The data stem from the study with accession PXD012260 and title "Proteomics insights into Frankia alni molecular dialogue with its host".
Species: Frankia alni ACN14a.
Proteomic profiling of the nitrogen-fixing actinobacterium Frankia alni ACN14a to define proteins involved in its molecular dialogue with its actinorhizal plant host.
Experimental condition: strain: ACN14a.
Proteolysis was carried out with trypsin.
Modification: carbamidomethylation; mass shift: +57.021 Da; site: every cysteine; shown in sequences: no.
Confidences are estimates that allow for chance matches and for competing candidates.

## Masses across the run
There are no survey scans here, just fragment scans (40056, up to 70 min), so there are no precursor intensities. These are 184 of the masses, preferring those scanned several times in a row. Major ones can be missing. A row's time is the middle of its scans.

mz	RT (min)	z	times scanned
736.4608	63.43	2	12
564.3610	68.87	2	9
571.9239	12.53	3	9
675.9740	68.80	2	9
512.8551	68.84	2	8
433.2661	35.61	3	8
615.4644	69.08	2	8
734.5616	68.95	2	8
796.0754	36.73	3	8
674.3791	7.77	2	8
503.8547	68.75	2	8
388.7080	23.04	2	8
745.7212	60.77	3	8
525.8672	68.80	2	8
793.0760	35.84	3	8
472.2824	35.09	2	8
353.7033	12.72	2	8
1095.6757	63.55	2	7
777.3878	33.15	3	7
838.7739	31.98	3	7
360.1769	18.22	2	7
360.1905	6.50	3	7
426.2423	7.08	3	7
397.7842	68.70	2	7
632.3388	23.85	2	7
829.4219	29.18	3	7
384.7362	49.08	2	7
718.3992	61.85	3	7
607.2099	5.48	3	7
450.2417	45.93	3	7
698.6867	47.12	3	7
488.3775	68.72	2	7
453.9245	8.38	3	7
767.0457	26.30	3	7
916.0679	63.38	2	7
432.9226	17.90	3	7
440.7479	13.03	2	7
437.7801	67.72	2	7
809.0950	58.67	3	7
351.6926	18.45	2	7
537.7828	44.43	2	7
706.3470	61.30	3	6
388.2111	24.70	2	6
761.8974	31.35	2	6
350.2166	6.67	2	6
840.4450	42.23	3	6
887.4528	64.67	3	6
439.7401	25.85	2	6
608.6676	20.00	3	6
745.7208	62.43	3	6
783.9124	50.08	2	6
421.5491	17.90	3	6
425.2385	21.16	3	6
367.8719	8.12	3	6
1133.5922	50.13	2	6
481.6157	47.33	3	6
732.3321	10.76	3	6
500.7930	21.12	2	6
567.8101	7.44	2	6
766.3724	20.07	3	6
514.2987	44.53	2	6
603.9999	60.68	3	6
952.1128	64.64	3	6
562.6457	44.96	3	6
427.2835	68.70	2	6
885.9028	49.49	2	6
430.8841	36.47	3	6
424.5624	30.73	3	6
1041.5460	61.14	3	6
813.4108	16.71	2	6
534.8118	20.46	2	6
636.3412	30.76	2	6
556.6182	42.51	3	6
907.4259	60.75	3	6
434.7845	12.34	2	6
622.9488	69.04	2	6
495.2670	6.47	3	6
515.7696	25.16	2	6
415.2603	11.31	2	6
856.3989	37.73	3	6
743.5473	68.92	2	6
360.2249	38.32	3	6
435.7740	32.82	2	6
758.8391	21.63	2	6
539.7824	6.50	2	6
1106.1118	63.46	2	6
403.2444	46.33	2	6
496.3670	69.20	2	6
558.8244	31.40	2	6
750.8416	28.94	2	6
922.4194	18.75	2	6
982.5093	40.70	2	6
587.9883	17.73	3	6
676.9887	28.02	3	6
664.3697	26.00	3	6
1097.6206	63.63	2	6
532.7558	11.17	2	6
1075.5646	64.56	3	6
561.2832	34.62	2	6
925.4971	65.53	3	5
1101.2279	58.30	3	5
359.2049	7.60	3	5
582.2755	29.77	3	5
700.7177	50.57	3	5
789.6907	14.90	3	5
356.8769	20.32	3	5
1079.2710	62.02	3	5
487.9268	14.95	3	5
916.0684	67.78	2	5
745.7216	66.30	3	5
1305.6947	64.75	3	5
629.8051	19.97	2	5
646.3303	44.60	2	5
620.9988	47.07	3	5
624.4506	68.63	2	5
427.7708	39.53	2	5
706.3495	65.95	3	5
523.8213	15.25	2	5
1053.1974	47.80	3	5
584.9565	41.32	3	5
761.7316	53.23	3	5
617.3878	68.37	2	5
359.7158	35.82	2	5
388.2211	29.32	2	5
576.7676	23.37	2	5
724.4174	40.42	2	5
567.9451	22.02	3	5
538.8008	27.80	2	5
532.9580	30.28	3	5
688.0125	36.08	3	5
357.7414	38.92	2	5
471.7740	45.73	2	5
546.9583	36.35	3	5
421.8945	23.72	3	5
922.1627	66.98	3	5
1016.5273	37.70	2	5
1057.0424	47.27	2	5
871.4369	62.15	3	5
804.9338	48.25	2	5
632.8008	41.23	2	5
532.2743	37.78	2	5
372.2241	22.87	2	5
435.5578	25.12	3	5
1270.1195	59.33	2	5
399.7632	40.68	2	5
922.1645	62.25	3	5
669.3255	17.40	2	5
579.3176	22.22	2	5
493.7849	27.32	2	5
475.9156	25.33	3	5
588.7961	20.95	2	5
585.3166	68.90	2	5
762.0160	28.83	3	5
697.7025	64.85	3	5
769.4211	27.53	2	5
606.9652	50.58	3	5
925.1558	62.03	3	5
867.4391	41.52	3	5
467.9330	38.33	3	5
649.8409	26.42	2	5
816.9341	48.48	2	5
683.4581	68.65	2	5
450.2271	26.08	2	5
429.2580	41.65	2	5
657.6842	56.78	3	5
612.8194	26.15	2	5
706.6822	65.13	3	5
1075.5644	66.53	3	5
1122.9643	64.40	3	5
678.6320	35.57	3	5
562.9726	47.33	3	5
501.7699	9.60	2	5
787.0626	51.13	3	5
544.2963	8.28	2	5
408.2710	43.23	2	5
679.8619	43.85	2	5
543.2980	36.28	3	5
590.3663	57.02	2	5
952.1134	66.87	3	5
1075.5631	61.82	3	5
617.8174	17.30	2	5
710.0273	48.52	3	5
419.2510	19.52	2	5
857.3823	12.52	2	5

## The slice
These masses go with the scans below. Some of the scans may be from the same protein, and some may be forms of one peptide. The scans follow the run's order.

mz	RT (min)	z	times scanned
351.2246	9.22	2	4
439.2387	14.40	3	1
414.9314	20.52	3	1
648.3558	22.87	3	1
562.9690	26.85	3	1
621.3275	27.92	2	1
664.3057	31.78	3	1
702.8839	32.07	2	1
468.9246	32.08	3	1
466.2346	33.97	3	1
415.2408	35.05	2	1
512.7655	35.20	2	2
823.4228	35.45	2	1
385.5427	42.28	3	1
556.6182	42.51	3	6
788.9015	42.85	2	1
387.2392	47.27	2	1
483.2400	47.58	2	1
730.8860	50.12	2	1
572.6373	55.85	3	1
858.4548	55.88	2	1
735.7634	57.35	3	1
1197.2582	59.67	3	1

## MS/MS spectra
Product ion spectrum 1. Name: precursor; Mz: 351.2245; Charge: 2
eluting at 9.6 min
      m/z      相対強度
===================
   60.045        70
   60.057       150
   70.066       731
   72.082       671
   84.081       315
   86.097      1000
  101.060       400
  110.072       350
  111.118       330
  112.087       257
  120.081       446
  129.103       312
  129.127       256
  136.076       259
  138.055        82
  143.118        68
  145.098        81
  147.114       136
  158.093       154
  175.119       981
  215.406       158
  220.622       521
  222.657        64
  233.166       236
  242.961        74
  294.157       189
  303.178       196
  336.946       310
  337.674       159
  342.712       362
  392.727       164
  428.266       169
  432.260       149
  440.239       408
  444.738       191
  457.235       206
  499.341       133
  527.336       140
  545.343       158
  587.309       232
Peak annotations: none
Call: not identified

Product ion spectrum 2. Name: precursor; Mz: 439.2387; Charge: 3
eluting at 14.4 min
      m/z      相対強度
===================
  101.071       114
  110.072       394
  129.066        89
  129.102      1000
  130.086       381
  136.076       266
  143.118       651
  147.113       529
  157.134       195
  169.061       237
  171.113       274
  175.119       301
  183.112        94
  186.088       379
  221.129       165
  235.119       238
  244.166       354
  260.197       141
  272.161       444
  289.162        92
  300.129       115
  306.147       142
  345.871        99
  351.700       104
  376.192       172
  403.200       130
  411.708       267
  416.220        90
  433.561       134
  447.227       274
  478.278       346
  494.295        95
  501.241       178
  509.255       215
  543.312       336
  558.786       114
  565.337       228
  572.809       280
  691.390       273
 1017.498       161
Peak annotations: {"147.113": "y1 +K", "260.197": "y2 +I", "494.295": "y4 +AY", "565.337": "y5 +A", "351.700": "y6^2 +H", "416.220": "y7^2 +E", "1017.498": "y9 +AD", "509.255": "y9^2", "558.786": "y10^2 +V", "376.192": "b7^2", "411.708": "b8^2 +A", "447.227": "b9^2 +A", "129.102": "y1-H2O", "130.086": "y1-NH3", "183.112": "b2-NH3", "403.200": "b8-NH3^2", "433.561": "precursor-NH3^3", "306.147": "internal AAY", "110.072": "Imm-H", "136.076": "Imm-Y"}
Call: KAVADEHAAYIK
Certainty: near certain, 99%
From: Glycosyltransferase 2-like domain-containing protein (FRAAL6262, Q0RCE0)

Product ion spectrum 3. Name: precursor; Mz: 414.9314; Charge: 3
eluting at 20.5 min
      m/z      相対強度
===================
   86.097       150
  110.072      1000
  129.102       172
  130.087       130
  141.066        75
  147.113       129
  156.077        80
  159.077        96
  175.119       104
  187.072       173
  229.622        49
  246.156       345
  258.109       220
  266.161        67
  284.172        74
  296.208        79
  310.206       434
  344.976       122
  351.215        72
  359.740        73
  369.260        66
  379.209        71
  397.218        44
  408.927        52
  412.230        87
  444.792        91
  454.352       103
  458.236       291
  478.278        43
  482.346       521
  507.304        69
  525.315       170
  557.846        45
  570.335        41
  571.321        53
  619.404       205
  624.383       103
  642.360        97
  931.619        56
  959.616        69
Peak annotations: {"147.113": "y1 +K", "284.172": "y2 +H", "412.230": "y4 +GA", "525.315": "y5 +L", "624.383": "y6 +V", "369.260": "b3 +RVL", "482.346": "b4 +L", "619.404": "b5 +H", "310.206": "b5^2", "359.740": "b6^2 +V", "444.792": "b8^2 +LG", "959.616": "b9 +A", "129.102": "y1-H2O", "130.087": "y1-NH3", "266.161": "y2-H2O", "454.352": "a4", "931.619": "a9", "408.927": "precursor-H2O^3", "379.209": "internal LGAH", "86.097": "Imm-L/I", "110.072": "Imm-H"}
Call: RVLLHVLGAHK
Certainty: near certain, 99%
From: Glycosyltransferase 2-like domain-containing protein (FRAAL6262, Q0RCE0)

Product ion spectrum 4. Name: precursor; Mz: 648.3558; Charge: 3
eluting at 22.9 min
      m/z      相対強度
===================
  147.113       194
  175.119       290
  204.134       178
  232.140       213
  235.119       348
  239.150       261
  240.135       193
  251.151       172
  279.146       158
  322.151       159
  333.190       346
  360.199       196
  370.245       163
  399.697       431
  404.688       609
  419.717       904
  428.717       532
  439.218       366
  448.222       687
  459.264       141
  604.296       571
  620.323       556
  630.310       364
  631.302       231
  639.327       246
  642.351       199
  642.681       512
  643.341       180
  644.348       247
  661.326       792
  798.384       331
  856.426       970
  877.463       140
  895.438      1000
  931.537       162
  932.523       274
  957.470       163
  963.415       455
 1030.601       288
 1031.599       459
Peak annotations: {"147.113": "y1 +K", "204.134": "y2 +G", "661.326": "y9", "798.384": "y10 +H", "399.697": "y10^2", "895.438": "y11 +P", "448.222": "y11^2", "370.245": "b3 +QKL", "439.218": "y11-H2O^2", "239.150": "b2-H2O", "240.135": "b2-NH3", "931.537": "b8-H2O", "932.523": "b8-NH3", "1030.601": "b9-H2O", "642.351": "precursor-H2O^3", "642.681": "precursor-NH3^3", "235.119": "internal PH", "251.151": "internal LH"}
Call: QKLHTDLLVPHGAGGSGAGK
Certainty: very likely, 90%
From: Glycosyltransferase 2-like domain-containing protein (FRAAL6262, Q0RCE0)

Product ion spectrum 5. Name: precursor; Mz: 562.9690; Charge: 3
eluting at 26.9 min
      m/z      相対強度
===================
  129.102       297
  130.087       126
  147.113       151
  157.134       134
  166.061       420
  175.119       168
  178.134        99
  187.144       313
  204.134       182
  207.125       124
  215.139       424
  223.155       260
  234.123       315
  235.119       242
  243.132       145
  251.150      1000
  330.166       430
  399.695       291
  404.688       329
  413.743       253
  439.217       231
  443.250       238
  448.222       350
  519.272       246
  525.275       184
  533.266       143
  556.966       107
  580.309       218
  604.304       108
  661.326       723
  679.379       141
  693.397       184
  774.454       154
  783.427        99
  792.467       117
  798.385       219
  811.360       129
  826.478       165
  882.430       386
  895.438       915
Compared with scan 4, the neutral mass is about 256.16 Da lighter. The peaks in common include that scan's y1, y2, y9, y10, y10^2, y11 and y11^2.
Peak annotations: {"147.113": "y1 +K", "204.134": "y2 +G", "533.266": "y7", "604.304": "y8 +A", "661.326": "y9 +G", "798.385": "y10 +H", "399.695": "y10^2", "895.438": "y11 +P", "448.222": "y11^2", "525.275": "y17^3", "251.150": "b2 +LH", "580.309": "b5 +TDL", "693.397": "b6 +L", "792.467": "b7 +V", "129.102": "y1-H2O", "130.087": "y1-NH3", "439.217": "y11-H2O^2", "774.454": "b7-H2O", "223.155": "a2", "556.966": "precursor-H2O^3", "207.125": "internal PH-CO", "235.119": "internal PH", "330.166": "internal TDL", "443.250": "internal TDLL"}
Call: LHTDLLVPHGAGGSGAGK
Certainty: near certain, 99%
From: Glycosyltransferase 2-like domain-containing protein (FRAAL6262, Q0RCE0)

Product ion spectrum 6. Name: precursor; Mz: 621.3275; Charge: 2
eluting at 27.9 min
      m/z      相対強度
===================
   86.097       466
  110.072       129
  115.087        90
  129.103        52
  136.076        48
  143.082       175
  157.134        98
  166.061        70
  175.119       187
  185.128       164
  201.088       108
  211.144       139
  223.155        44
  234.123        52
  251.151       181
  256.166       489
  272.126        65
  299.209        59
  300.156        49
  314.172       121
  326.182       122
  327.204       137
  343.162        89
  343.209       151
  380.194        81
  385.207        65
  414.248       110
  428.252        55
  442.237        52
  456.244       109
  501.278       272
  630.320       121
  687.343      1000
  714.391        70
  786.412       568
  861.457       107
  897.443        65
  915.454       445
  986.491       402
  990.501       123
Peak annotations: {"175.119": "y1 +R", "343.209": "y3 +PA", "414.248": "y4 +A", "501.278": "y5 +S", "630.320": "y6 +E", "687.343": "y7 +G", "786.412": "y8 +V", "915.454": "y9 +E", "986.491": "y10 +A", "143.082": "b2 +AA", "256.166": "b3 +L", "327.204": "b4 +A", "456.244": "b5 +E", "326.182": "y3-NH3", "897.443": "y9-H2O", "115.087": "a2", "299.209": "a4", "428.252": "a5", "157.134": "internal AL-CO", "185.128": "internal AL", "201.088": "internal AE", "300.156": "internal AEV", "314.172": "internal LAE", "385.207": "internal ALAE", "86.097": "Imm-L/I"}
Call: AALAEVGESAPAR
Certainty: near certain, 99%
From: TetR-family transcriptional regulator (FRAAL4935, Q0RG13)

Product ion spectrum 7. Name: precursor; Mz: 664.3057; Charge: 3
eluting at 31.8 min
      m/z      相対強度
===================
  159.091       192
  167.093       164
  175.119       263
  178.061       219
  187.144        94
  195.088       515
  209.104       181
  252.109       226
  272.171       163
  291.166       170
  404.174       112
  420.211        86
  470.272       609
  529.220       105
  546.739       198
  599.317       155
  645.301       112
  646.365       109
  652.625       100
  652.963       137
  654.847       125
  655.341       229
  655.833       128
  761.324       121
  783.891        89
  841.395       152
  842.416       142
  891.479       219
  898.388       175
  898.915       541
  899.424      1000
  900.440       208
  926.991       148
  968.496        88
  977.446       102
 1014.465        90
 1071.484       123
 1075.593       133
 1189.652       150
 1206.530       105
Peak annotations: {"175.119": "y1 +R", "272.171": "y2 +P", "470.272": "y4 +PT", "599.317": "y5 +E", "842.416": "y7 +GW", "1014.465": "y9 +N[Deamidated]G", "1071.484": "y10 +G", "783.891": "y14^2", "841.395": "y15^2 +D", "898.915": "y16^2 +D", "645.301": "y17^3 +H", "195.088": "b2 +GH", "404.174": "b7^2", "977.446": "b9 +LG", "546.739": "b10^2 +N[Deamidated]", "761.324": "b14^2", "167.093": "a2", "159.091": "Imm-W", "899.424": "y16^2 iso1"}
Call: GHDDRPELGN[Deamidated]GGWEPTPR
Certainty: near certain, 99%
From: Glycosyltransferase 2-like domain-containing protein (FRAAL6262, Q0RCE0)

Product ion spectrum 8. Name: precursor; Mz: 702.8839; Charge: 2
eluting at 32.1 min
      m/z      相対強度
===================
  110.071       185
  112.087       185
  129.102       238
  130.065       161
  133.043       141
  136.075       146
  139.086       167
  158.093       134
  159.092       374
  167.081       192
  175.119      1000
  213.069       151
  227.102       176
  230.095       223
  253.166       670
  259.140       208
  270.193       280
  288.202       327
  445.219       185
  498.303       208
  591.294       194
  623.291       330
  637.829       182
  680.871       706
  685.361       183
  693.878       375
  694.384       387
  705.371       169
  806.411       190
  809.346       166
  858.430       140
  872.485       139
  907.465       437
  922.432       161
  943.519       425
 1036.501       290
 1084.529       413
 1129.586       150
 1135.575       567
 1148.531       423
Peak annotations: {"175.119": "y1 +R", "705.371": "y6", "806.411": "y7 +T", "907.465": "y8 +T", "1036.501": "y9 +E", "1135.575": "y10 +V", "270.193": "b2 +LR", "498.303": "b4 +VE", "872.485": "b8", "943.519": "b9 +A", "158.093": "y1-NH3", "259.140": "y2-NH3", "445.219": "y3-NH3", "637.829": "y11-NH3^2", "253.166": "b2-NH3", "693.878": "precursor-H2O^2", "112.087": "Imm-R-NH3", "159.092": "Imm-W", "694.384": "precursor-H2O^2 iso1"}
Call: LRVETTATAWTR
Certainty: near certain, 99%
From: Phosphoribosylformylglycinamidine synthase subunit PurQ (purQ, Q0RB41)

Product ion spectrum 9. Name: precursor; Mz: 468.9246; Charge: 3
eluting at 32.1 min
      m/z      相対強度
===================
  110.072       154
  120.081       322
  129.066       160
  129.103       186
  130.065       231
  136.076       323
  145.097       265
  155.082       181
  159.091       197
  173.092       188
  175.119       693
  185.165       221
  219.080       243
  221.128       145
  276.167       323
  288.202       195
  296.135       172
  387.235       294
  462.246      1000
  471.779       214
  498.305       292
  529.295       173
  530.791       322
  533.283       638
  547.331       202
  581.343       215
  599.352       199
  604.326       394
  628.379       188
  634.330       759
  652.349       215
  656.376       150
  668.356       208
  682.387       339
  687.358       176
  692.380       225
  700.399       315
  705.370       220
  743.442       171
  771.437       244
Same neutral mass as scan 8, in a different charge state and at about the same time. Recurring here: scan 8's b4, y1 and y6.
Peak annotations: {"175.119": "y1 +R", "276.167": "y2 +T", "462.246": "y3 +W", "533.283": "y4 +A", "634.330": "y5 +T", "705.370": "y6 +A", "498.305": "b4", "599.352": "b5 +T", "700.399": "b6 +T", "771.437": "b7 +A", "687.358": "y6-H2O", "581.343": "b5-H2O", "682.387": "b6-H2O", "743.442": "a7", "145.097": "internal TA-CO", "155.082": "internal TA-H2O", "173.092": "internal TA", "159.091": "Imm-W"}
Call: LRVETTATAWTR
Certainty: near certain, 99%
From: Phosphoribosylformylglycinamidine synthase subunit PurQ (purQ, Q0RB41)

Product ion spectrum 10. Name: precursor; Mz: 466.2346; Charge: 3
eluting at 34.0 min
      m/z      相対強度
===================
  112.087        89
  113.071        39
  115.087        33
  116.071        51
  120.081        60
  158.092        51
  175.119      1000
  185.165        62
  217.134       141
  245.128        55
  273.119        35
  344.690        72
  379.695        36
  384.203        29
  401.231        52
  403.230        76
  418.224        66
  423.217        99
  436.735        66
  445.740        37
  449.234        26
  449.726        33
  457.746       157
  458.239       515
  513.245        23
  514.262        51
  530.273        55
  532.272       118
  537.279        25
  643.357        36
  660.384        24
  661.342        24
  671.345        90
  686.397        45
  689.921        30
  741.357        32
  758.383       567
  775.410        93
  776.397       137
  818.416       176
Peak annotations: {"185.165": "a2"}
Call: LVDGEWHIDGQK
Certainty: toss-up, 60%
From: Acyl-CoA dehydrogenase (FRAAL3464, Q0RK51), if the peptide is right

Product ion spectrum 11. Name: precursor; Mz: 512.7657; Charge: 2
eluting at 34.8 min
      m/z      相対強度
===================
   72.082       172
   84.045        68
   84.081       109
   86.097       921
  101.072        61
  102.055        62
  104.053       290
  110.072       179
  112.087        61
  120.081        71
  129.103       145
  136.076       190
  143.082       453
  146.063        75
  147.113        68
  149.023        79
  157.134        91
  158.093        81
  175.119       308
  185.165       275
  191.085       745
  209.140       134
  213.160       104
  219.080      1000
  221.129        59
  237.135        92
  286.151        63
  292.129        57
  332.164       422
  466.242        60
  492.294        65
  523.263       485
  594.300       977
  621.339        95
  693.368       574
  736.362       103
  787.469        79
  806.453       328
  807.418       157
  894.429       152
Peak annotations: {"175.119": "y1 +R", "466.242": "y4 +YAG", "523.263": "y5 +G", "594.300": "y6 +A", "693.368": "y7 +V", "806.453": "y8 +L", "219.080": "b2 +SM", "332.164": "b3 +L", "158.093": "y1-NH3", "286.151": "y3-NH3", "191.085": "a2", "185.165": "internal LV-CO", "213.160": "internal LV", "292.129": "internal AGY", "72.082": "Imm-V", "86.097": "Imm-L/I", "104.053": "Imm-M", "112.087": "Imm-R-NH3", "136.076": "Imm-Y"}
Call: SMLVAGYAGR
Certainty: near certain, 99%
From: Glycosyltransferase 2-like domain-containing protein (FRAAL6262, Q0RCE0)
Apparently also in the isolation window: MSADEFVAR (2+), giving y4 492.294, y5 621.339, y6 736.362, y8 894.429

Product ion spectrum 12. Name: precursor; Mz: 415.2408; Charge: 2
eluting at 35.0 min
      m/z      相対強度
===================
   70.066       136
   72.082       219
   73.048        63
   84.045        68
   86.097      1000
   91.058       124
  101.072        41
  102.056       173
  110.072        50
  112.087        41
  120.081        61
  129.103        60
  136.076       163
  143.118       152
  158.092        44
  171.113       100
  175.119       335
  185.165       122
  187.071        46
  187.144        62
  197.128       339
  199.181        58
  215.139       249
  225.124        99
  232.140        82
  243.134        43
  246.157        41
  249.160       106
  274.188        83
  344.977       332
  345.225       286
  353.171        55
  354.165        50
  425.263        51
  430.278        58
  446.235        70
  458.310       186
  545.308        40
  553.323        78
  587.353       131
Peak annotations: {"175.119": "y1 +R", "274.188": "y2 +V", "345.225": "y3 +A", "458.310": "y4 +I", "587.353": "y5 +E", "243.134": "b2 +EL", "158.092": "y1-NH3", "225.124": "b2-H2O", "354.165": "b3-H2O", "102.056": "a1", "215.139": "a2", "143.118": "internal AV-CO", "171.113": "internal AV", "72.082": "Imm-V", "84.045": "Imm-E-H2O", "86.097": "Imm-L/I", "112.087": "Imm-R-NH3"}
Call: ELEIAVR
Certainty: near certain, 99%
From: DUF2255 family protein (FRAAL0902, Q0RS96)

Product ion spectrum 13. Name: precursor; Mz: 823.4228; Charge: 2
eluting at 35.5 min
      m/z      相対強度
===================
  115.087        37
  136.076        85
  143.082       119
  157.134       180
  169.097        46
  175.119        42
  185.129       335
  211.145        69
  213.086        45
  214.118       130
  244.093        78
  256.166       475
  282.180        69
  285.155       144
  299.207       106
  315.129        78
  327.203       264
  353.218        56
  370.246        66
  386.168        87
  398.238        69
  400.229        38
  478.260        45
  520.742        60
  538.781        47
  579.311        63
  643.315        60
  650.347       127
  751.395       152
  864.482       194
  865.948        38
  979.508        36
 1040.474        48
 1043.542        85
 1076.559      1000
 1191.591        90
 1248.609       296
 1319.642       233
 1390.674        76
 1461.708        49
Peak annotations: {"478.260": "y4", "579.311": "y5 +T", "650.347": "y6 +A", "751.395": "y7 +T", "864.482": "y8 +L", "979.508": "y9 +D", "1076.559": "y10 +P", "538.781": "y10^2", "1191.591": "y11 +D", "1248.609": "y12 +G", "1319.642": "y13 +A", "1390.674": "y14 +A", "1461.708": "y15 +A", "185.129": "b2 +AL", "256.166": "b3 +A", "327.203": "b4 +A", "398.238": "b5 +A", "157.134": "a2", "299.207": "a4", "370.246": "a5", "115.087": "internal AA-CO", "143.082": "internal AA", "213.086": "internal DP", "214.118": "internal AAA", "244.093": "internal AGD", "315.129": "internal AAGD"}
Call: ALAAAGDPDLTATTTRT
Certainty: near certain, 99%
From: Metal-dependent amidase/aminoacylase/carboxypeptidase (FRAAL4820, Q0RGC7)

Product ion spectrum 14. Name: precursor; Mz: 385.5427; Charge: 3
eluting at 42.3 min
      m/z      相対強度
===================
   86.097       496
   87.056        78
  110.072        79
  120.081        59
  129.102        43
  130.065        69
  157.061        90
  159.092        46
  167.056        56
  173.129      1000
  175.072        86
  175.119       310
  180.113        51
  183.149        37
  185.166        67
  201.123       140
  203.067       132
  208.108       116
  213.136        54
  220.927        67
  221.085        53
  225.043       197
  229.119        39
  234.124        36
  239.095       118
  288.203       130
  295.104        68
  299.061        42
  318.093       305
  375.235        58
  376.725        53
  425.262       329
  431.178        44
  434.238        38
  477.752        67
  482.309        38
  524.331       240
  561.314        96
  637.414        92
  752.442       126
Peak annotations: {"175.119": "y1 +R", "288.203": "y2 +L", "425.262": "y3 +H", "213.136": "y3^2", "524.331": "y4 +V", "637.414": "y5 +L", "752.442": "y6 +D", "376.725": "y6^2", "434.238": "y7^2 +D", "477.752": "y8^2 +S", "201.123": "b2 +SL", "173.129": "a2", "175.072": "internal SD-CO", "203.067": "internal SD", "229.119": "internal DL", "318.093": "internal SDD", "431.178": "internal LSDD", "86.097": "Imm-L/I", "110.072": "Imm-H"}
Call: SLSDDLVHLR
Certainty: near certain, 99%
From: Metal-dependent amidase/aminoacylase/carboxypeptidase (FRAAL4820, Q0RGC7)

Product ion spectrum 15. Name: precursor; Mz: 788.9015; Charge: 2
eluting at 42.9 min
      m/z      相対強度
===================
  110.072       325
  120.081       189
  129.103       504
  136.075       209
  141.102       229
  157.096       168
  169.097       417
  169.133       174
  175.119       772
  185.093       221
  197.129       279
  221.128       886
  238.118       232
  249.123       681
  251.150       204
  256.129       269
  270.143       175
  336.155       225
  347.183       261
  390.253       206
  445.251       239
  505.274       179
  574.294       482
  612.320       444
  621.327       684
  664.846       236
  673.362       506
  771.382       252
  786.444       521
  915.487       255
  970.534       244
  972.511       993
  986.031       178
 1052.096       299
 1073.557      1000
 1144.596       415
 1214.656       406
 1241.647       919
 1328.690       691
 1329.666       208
Peak annotations: {"175.119": "y1 +R", "445.251": "y4 +QAA", "574.294": "y5 +E", "673.362": "y6 +V", "786.444": "y7 +L", "915.487": "y8 +E", "972.511": "y9 +G", "1073.557": "y10 +T", "1144.596": "y11 +A", "1241.647": "y12 +P", "621.327": "y12^2", "1328.690": "y13 +S", "664.846": "y13^2", "249.123": "b2 +TF", "336.155": "b3 +S", "612.320": "y12-H2O^2", "221.128": "a2", "141.102": "internal PA-CO", "157.096": "internal SP-CO", "169.097": "internal PA", "185.093": "internal SP", "238.118": "internal SPA-H2O", "256.129": "internal SPA", "270.143": "internal PAT", "120.081": "Imm-F"}
Call: TFSPATGELVEQAAR
Certainty: near certain, 99%
From: Metal-dependent amidase/aminoacylase/carboxypeptidase (FRAAL4820, Q0RGC7)

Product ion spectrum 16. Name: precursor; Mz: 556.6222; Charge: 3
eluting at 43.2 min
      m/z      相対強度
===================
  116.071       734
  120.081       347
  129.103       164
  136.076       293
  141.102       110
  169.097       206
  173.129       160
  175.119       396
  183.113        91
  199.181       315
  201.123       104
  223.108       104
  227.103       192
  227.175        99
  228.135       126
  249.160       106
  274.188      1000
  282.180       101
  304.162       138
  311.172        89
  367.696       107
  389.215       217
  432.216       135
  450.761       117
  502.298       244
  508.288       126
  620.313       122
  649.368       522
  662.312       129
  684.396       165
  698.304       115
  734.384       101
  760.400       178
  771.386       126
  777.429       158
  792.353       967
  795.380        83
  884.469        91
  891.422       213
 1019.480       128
Peak annotations: {"175.119": "y1 +R", "274.188": "y2 +V", "389.215": "y3 +D", "502.298": "y4 +I", "649.368": "y5 +F", "777.429": "y6 +Q", "792.353": "b6", "891.422": "b7 +V", "1019.480": "b8 +Q", "760.400": "y6-NH3", "249.160": "a2", "228.135": "internal VQ", "120.081": "Imm-F", "136.076": "Imm-Y"}
Call: YIRDEDVQFIDVR
Certainty: very likely, 90%
From: Glutamine synthetase (glnA, Q0RFE4)

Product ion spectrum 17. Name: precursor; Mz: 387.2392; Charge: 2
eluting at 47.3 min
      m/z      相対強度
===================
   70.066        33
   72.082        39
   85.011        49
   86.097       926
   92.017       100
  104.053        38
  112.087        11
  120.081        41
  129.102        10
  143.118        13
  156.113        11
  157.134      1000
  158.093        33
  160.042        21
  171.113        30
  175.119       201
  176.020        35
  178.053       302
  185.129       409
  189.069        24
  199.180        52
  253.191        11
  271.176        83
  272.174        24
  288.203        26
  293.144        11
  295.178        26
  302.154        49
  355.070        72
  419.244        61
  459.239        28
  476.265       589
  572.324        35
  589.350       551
Peak annotations: {"175.119": "y1 +R", "288.203": "y2 +L", "419.244": "y3 +M", "476.265": "y4 +G", "589.350": "y5 +L", "295.178": "y5^2", "185.129": "b2 +AL", "158.093": "y1-NH3", "271.176": "y2-NH3", "459.239": "y4-NH3", "572.324": "y5-NH3", "157.134": "a2", "143.118": "internal LG-CO", "171.113": "internal LG", "189.069": "internal GM", "302.154": "internal LGM", "86.097": "Imm-L/I", "104.053": "Imm-M", "112.087": "Imm-R-NH3"}
Call: ALLGMLR
Certainty: very likely, 85%
Also possible: ALIGMLR (long shot, 15%)
Mass alone cannot separate the I and L versions.
From: TetR-family transcriptional regulator (FRAAL4935, Q0RG13)

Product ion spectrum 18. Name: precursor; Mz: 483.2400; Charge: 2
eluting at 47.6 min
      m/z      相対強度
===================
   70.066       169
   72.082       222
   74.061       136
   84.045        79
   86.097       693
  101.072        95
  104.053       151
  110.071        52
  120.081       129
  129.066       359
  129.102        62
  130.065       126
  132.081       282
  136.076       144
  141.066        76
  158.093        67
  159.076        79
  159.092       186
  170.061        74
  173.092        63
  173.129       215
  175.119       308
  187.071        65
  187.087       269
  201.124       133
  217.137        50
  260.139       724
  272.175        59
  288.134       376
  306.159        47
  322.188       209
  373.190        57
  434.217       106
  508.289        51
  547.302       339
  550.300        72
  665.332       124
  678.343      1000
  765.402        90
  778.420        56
Peak annotations: {"175.119": "y1 +R", "306.159": "y2 +M", "434.217": "y3 +Q", "547.302": "y4 +L", "678.343": "y5 +M", "288.134": "b2 +TW", "158.093": "y1-NH3", "74.061": "a1", "260.139": "a2", "373.190": "internal MLQ", "84.045": "Imm-Q-NH3", "86.097": "Imm-L/I", "101.072": "Imm-Q", "104.053": "Imm-M", "159.092": "Imm-W"}
Call: TWMLQMR
Certainty: near certain, 99%
From: Glycosyltransferase 2-like domain-containing protein (FRAAL6262, Q0RCE0)

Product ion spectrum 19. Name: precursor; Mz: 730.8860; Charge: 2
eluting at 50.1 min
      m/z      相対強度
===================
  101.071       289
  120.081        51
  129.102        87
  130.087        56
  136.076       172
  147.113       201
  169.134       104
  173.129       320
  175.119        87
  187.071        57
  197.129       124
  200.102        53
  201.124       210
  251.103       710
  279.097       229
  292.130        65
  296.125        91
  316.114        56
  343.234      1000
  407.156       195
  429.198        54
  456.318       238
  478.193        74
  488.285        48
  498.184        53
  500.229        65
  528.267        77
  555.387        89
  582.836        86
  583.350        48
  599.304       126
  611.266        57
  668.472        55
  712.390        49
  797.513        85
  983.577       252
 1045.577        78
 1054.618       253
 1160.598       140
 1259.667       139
Peak annotations: {"147.113": "y1 +K", "343.234": "y3 +PV", "456.318": "y4 +I", "555.387": "y5 +V", "668.472": "y6 +I", "797.513": "y7 +E", "983.577": "y9 +GE", "1054.618": "y10 +A", "279.097": "b2 +DY", "407.156": "b3 +Q", "478.193": "b4 +A", "129.102": "y1-H2O", "130.087": "y1-NH3", "582.836": "y11-H2O^2", "251.103": "a2", "169.134": "internal PV-CO", "187.071": "internal GE", "197.129": "internal PV", "200.102": "internal QA", "292.130": "internal YQ", "316.114": "internal GEE", "429.198": "internal GEEI", "101.071": "Imm-Q", "136.076": "Imm-Y"}
Call: DYQAGEEIVIPVK
Certainty: near certain, 99%
From: Phosphoribosylformylglycinamidine synthase subunit PurQ (purQ, Q0RB41)

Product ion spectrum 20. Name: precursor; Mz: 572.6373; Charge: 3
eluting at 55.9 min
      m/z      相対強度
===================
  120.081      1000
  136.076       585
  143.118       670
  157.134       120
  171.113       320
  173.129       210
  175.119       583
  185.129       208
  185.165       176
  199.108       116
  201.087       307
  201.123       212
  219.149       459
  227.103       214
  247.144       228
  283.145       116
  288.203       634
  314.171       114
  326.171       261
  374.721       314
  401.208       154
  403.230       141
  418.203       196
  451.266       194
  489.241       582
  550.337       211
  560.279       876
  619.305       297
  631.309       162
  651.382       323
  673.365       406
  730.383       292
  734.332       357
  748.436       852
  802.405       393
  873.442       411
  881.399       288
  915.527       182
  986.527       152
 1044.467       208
Peak annotations: {"175.119": "y1 +R", "418.203": "y3 +QD", "489.241": "y4 +A", "560.279": "y5 +A", "673.365": "y6 +L", "802.405": "y7 +E", "873.442": "y8 +A", "986.527": "y9 +L", "247.144": "b2 +FV", "631.309": "b6", "730.383": "b7 +V", "219.149": "a2", "143.118": "internal VA-CO", "157.134": "internal LA-CO", "171.113": "internal VA", "185.129": "internal LA", "199.108": "internal PE-CO", "201.087": "internal AE", "227.103": "internal PE", "314.171": "internal LAE", "326.171": "internal PEV", "120.081": "Imm-F"}
Call: FVASPEVLAELAAQDR
Certainty: near certain, 99%
From: Phosphoribosylformylglycinamidine synthase subunit PurQ (purQ, Q0RB41)

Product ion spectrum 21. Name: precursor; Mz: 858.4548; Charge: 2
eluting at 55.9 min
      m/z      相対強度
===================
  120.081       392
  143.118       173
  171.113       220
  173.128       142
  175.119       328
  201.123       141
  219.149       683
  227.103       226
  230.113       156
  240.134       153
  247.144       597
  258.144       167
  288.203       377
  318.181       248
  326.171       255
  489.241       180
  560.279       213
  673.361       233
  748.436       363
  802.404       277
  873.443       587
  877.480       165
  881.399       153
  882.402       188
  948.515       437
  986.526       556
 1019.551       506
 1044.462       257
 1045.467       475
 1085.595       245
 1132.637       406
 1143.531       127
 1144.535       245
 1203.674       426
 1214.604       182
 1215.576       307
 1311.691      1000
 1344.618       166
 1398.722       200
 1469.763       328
Same neutral mass as scan 20, at another charge and at about the same time. Shared peaks include scan 20's b2, y1, y4, y5, y6, y7, y8 and y9.
Peak annotations: {"175.119": "y1 +R", "489.241": "y4 +AQD", "560.279": "y5 +A", "673.361": "y6 +L", "802.404": "y7 +E", "873.443": "y8 +A", "986.526": "y9 +L", "1085.595": "y10 +V", "1311.691": "y12 +PE", "1398.722": "y13 +S", "1469.763": "y14 +A", "247.144": "b2 +FV", "318.181": "b3 +A", "219.149": "a2", "227.103": "internal PE", "326.171": "internal PEV", "120.081": "Imm-F"}
Call: FVASPEVLAELAAQDR
Certainty: near certain, 99%
From: Phosphoribosylformylglycinamidine synthase subunit PurQ (purQ, Q0RB41)
Apparently also in the isolation window: AVSLEAVYFDTDDLR (2+), giving b2 171.113, b3 258.144, y2 288.203, y7 881.399, y8 1044.462, y9 1143.531

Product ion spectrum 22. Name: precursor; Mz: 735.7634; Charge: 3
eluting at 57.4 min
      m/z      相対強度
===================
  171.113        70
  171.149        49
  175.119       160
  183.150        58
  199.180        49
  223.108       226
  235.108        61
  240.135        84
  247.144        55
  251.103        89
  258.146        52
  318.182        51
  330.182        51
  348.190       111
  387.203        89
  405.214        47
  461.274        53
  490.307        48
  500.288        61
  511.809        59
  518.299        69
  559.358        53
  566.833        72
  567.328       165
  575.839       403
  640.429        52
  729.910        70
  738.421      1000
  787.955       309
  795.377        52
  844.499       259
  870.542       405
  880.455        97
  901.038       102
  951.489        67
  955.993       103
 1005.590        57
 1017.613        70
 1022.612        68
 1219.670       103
Peak annotations: {"175.119": "y1 +R", "640.429": "y5", "1022.612": "y9", "511.809": "y9^2", "575.839": "y10^2 +Q", "738.421": "y13^2 +PLD", "787.955": "y14^2 +V", "844.499": "y15^2 +L", "901.038": "y16^2 +L", "171.113": "b2 +GL", "258.146": "b3 +S", "405.214": "b4 +F", "518.299": "b5 +L", "1005.590": "y9-NH3", "566.833": "y10-H2O^2", "567.328": "y10-NH3^2", "729.910": "y13-NH3^2", "240.135": "b3-H2O", "387.203": "b4-H2O", "500.288": "b5-H2O", "490.307": "a5", "235.108": "internal SF"}
Call: GLSFLLVPLDQPGVEVRPIR
Certainty: near certain, 99%
From: Acyl-CoA dehydrogenase (FRAAL3464, Q0RK51)
Apparently also in the isolation window: VFALAGVTAFNYAGAQYINSK (3+), giving b2 247.144, b3 318.182, y3 348.190, y4 461.274, y8 880.455, y9 951.489

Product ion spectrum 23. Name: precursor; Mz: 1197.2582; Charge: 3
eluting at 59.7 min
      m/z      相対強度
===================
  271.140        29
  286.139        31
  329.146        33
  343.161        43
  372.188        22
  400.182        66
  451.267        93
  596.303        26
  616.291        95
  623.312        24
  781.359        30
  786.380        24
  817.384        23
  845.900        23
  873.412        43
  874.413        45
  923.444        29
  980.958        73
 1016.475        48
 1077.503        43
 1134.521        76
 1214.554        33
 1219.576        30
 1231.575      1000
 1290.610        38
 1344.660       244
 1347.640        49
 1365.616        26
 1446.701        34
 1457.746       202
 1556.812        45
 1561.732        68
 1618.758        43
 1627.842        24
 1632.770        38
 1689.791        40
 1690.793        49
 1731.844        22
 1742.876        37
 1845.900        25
Peak annotations: {"451.267": "y3 +YLR", "623.312": "y5 +GD", "786.380": "y6 +Y", "873.412": "y7 +S", "1077.503": "y9 +GF", "1134.521": "y10 +G", "1231.575": "y11 +P", "616.291": "y11^2", "1344.660": "y12 +L", "1457.746": "y13 +I", "1556.812": "y14 +V", "1627.842": "y15 +A", "1742.876": "y16 +D", "271.140": "b4", "400.182": "b5 +E", "596.303": "b7 +PV", "1618.758": "b16", "1689.791": "b17 +A", "923.444": "b19^2 +GV", "980.958": "b20^2 +D", "1016.475": "b21^2 +A", "1214.554": "y11-NH3", "372.188": "a5", "286.139": "internal VDA", "329.146": "internal AGAE", "343.161": "internal AGVD", "874.413": "y7 iso1", "1690.793": "b17 iso1"}
Call: AAGAEPVALWHGDDDLAGVDAVILPGGFSYGDYLR with an M+2 precursor
Certainty: near certain, 99%
From: Phosphoribosylformylglycinamidine synthase subunit PurQ (purQ, Q0RB41)

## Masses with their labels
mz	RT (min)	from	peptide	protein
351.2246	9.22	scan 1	no label	-
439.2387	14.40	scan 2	KAVADEHAAYIK	Glycosyltransferase 2-like domain-containing protein (Q0RCE0)
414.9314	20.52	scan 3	RVLLHVLGAHK	Glycosyltransferase 2-like domain-containing protein (Q0RCE0)
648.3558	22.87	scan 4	QKLHTDLLVPHGAGGSGAGK	Glycosyltransferase 2-like domain-containing protein (Q0RCE0)
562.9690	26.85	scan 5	LHTDLLVPHGAGGSGAGK	Glycosyltransferase 2-like domain-containing protein (Q0RCE0)
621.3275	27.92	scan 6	AALAEVGESAPAR	TetR-family transcriptional regulator (Q0RG13)
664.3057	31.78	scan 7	GHDDRPELGN[Deamidated]GGWEPTPR	Glycosyltransferase 2-like domain-containing protein (Q0RCE0)
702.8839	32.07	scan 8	LRVETTATAWTR	purQ
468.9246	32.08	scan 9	LRVETTATAWTR	purQ
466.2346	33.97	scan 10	LVDGEWHIDGQK (uncertain)	Acyl-CoA dehydrogenase (Q0RK51), if the peptide is right
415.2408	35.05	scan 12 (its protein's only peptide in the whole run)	ELEIAVR	DUF2255 family protein (Q0RS96) (rests on one peptide)
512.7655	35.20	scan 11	SMLVAGYAGR	Glycosyltransferase 2-like domain-containing protein (Q0RCE0)
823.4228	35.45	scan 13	ALAAAGDPDLTATTTRT	Metal-dependent amidase/aminoacylase/carboxypeptidase (Q0RGC7)
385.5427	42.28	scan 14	SLSDDLVHLR	Metal-dependent amidase/aminoacylase/carboxypeptidase (Q0RGC7)
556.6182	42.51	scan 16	YIRDEDVQFIDVR	glnA
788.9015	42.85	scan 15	TFSPATGELVEQAAR	Metal-dependent amidase/aminoacylase/carboxypeptidase (Q0RGC7)
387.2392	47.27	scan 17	ALLGMLR	TetR-family transcriptional regulator (Q0RG13)
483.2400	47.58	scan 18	TWMLQMR	Glycosyltransferase 2-like domain-containing protein (Q0RCE0)
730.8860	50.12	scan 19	DYQAGEEIVIPVK	purQ
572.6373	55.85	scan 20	FVASPEVLAELAAQDR	purQ
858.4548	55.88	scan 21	FVASPEVLAELAAQDR	purQ
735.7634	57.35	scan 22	GLSFLLVPLDQPGVEVRPIR	Acyl-CoA dehydrogenase (Q0RK51)
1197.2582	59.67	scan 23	AAGAEPVALWHGDDDLAGVDAVILPGGFSYGDYLR with an M+2 precursor	purQ

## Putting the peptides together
- Scans 2, 3, 4, 5, 7, 11 and 18: 7 peptides of Glycosyltransferase 2-like domain-containing protein (FRAAL6262, Q0RCE0). These scans cover residues 124-152, 216-242, 264-273 and 283-294 of its 303 residues.
- Scans 6 and 17: 2 peptides of TetR-family transcriptional regulator (FRAAL4935, Q0RG13). These scans cover residues 83-95 and 168-174 of its 211 residues.
- Scans 8, 9, 19, 20, 21 and 23: 4 peptides of Phosphoribosylformylglycinamidine synthase subunit PurQ (purQ, Q0RB41). These scans cover residues 32-66, 125-149 and 155-170 of its 233 residues.
- Scans 13, 14 and 15: 3 peptides of Metal-dependent amidase/aminoacylase/carboxypeptidase (FRAAL4820, Q0RGC7). These scans cover residues 7-16, 267-281 and 397-413 of its 413 residues.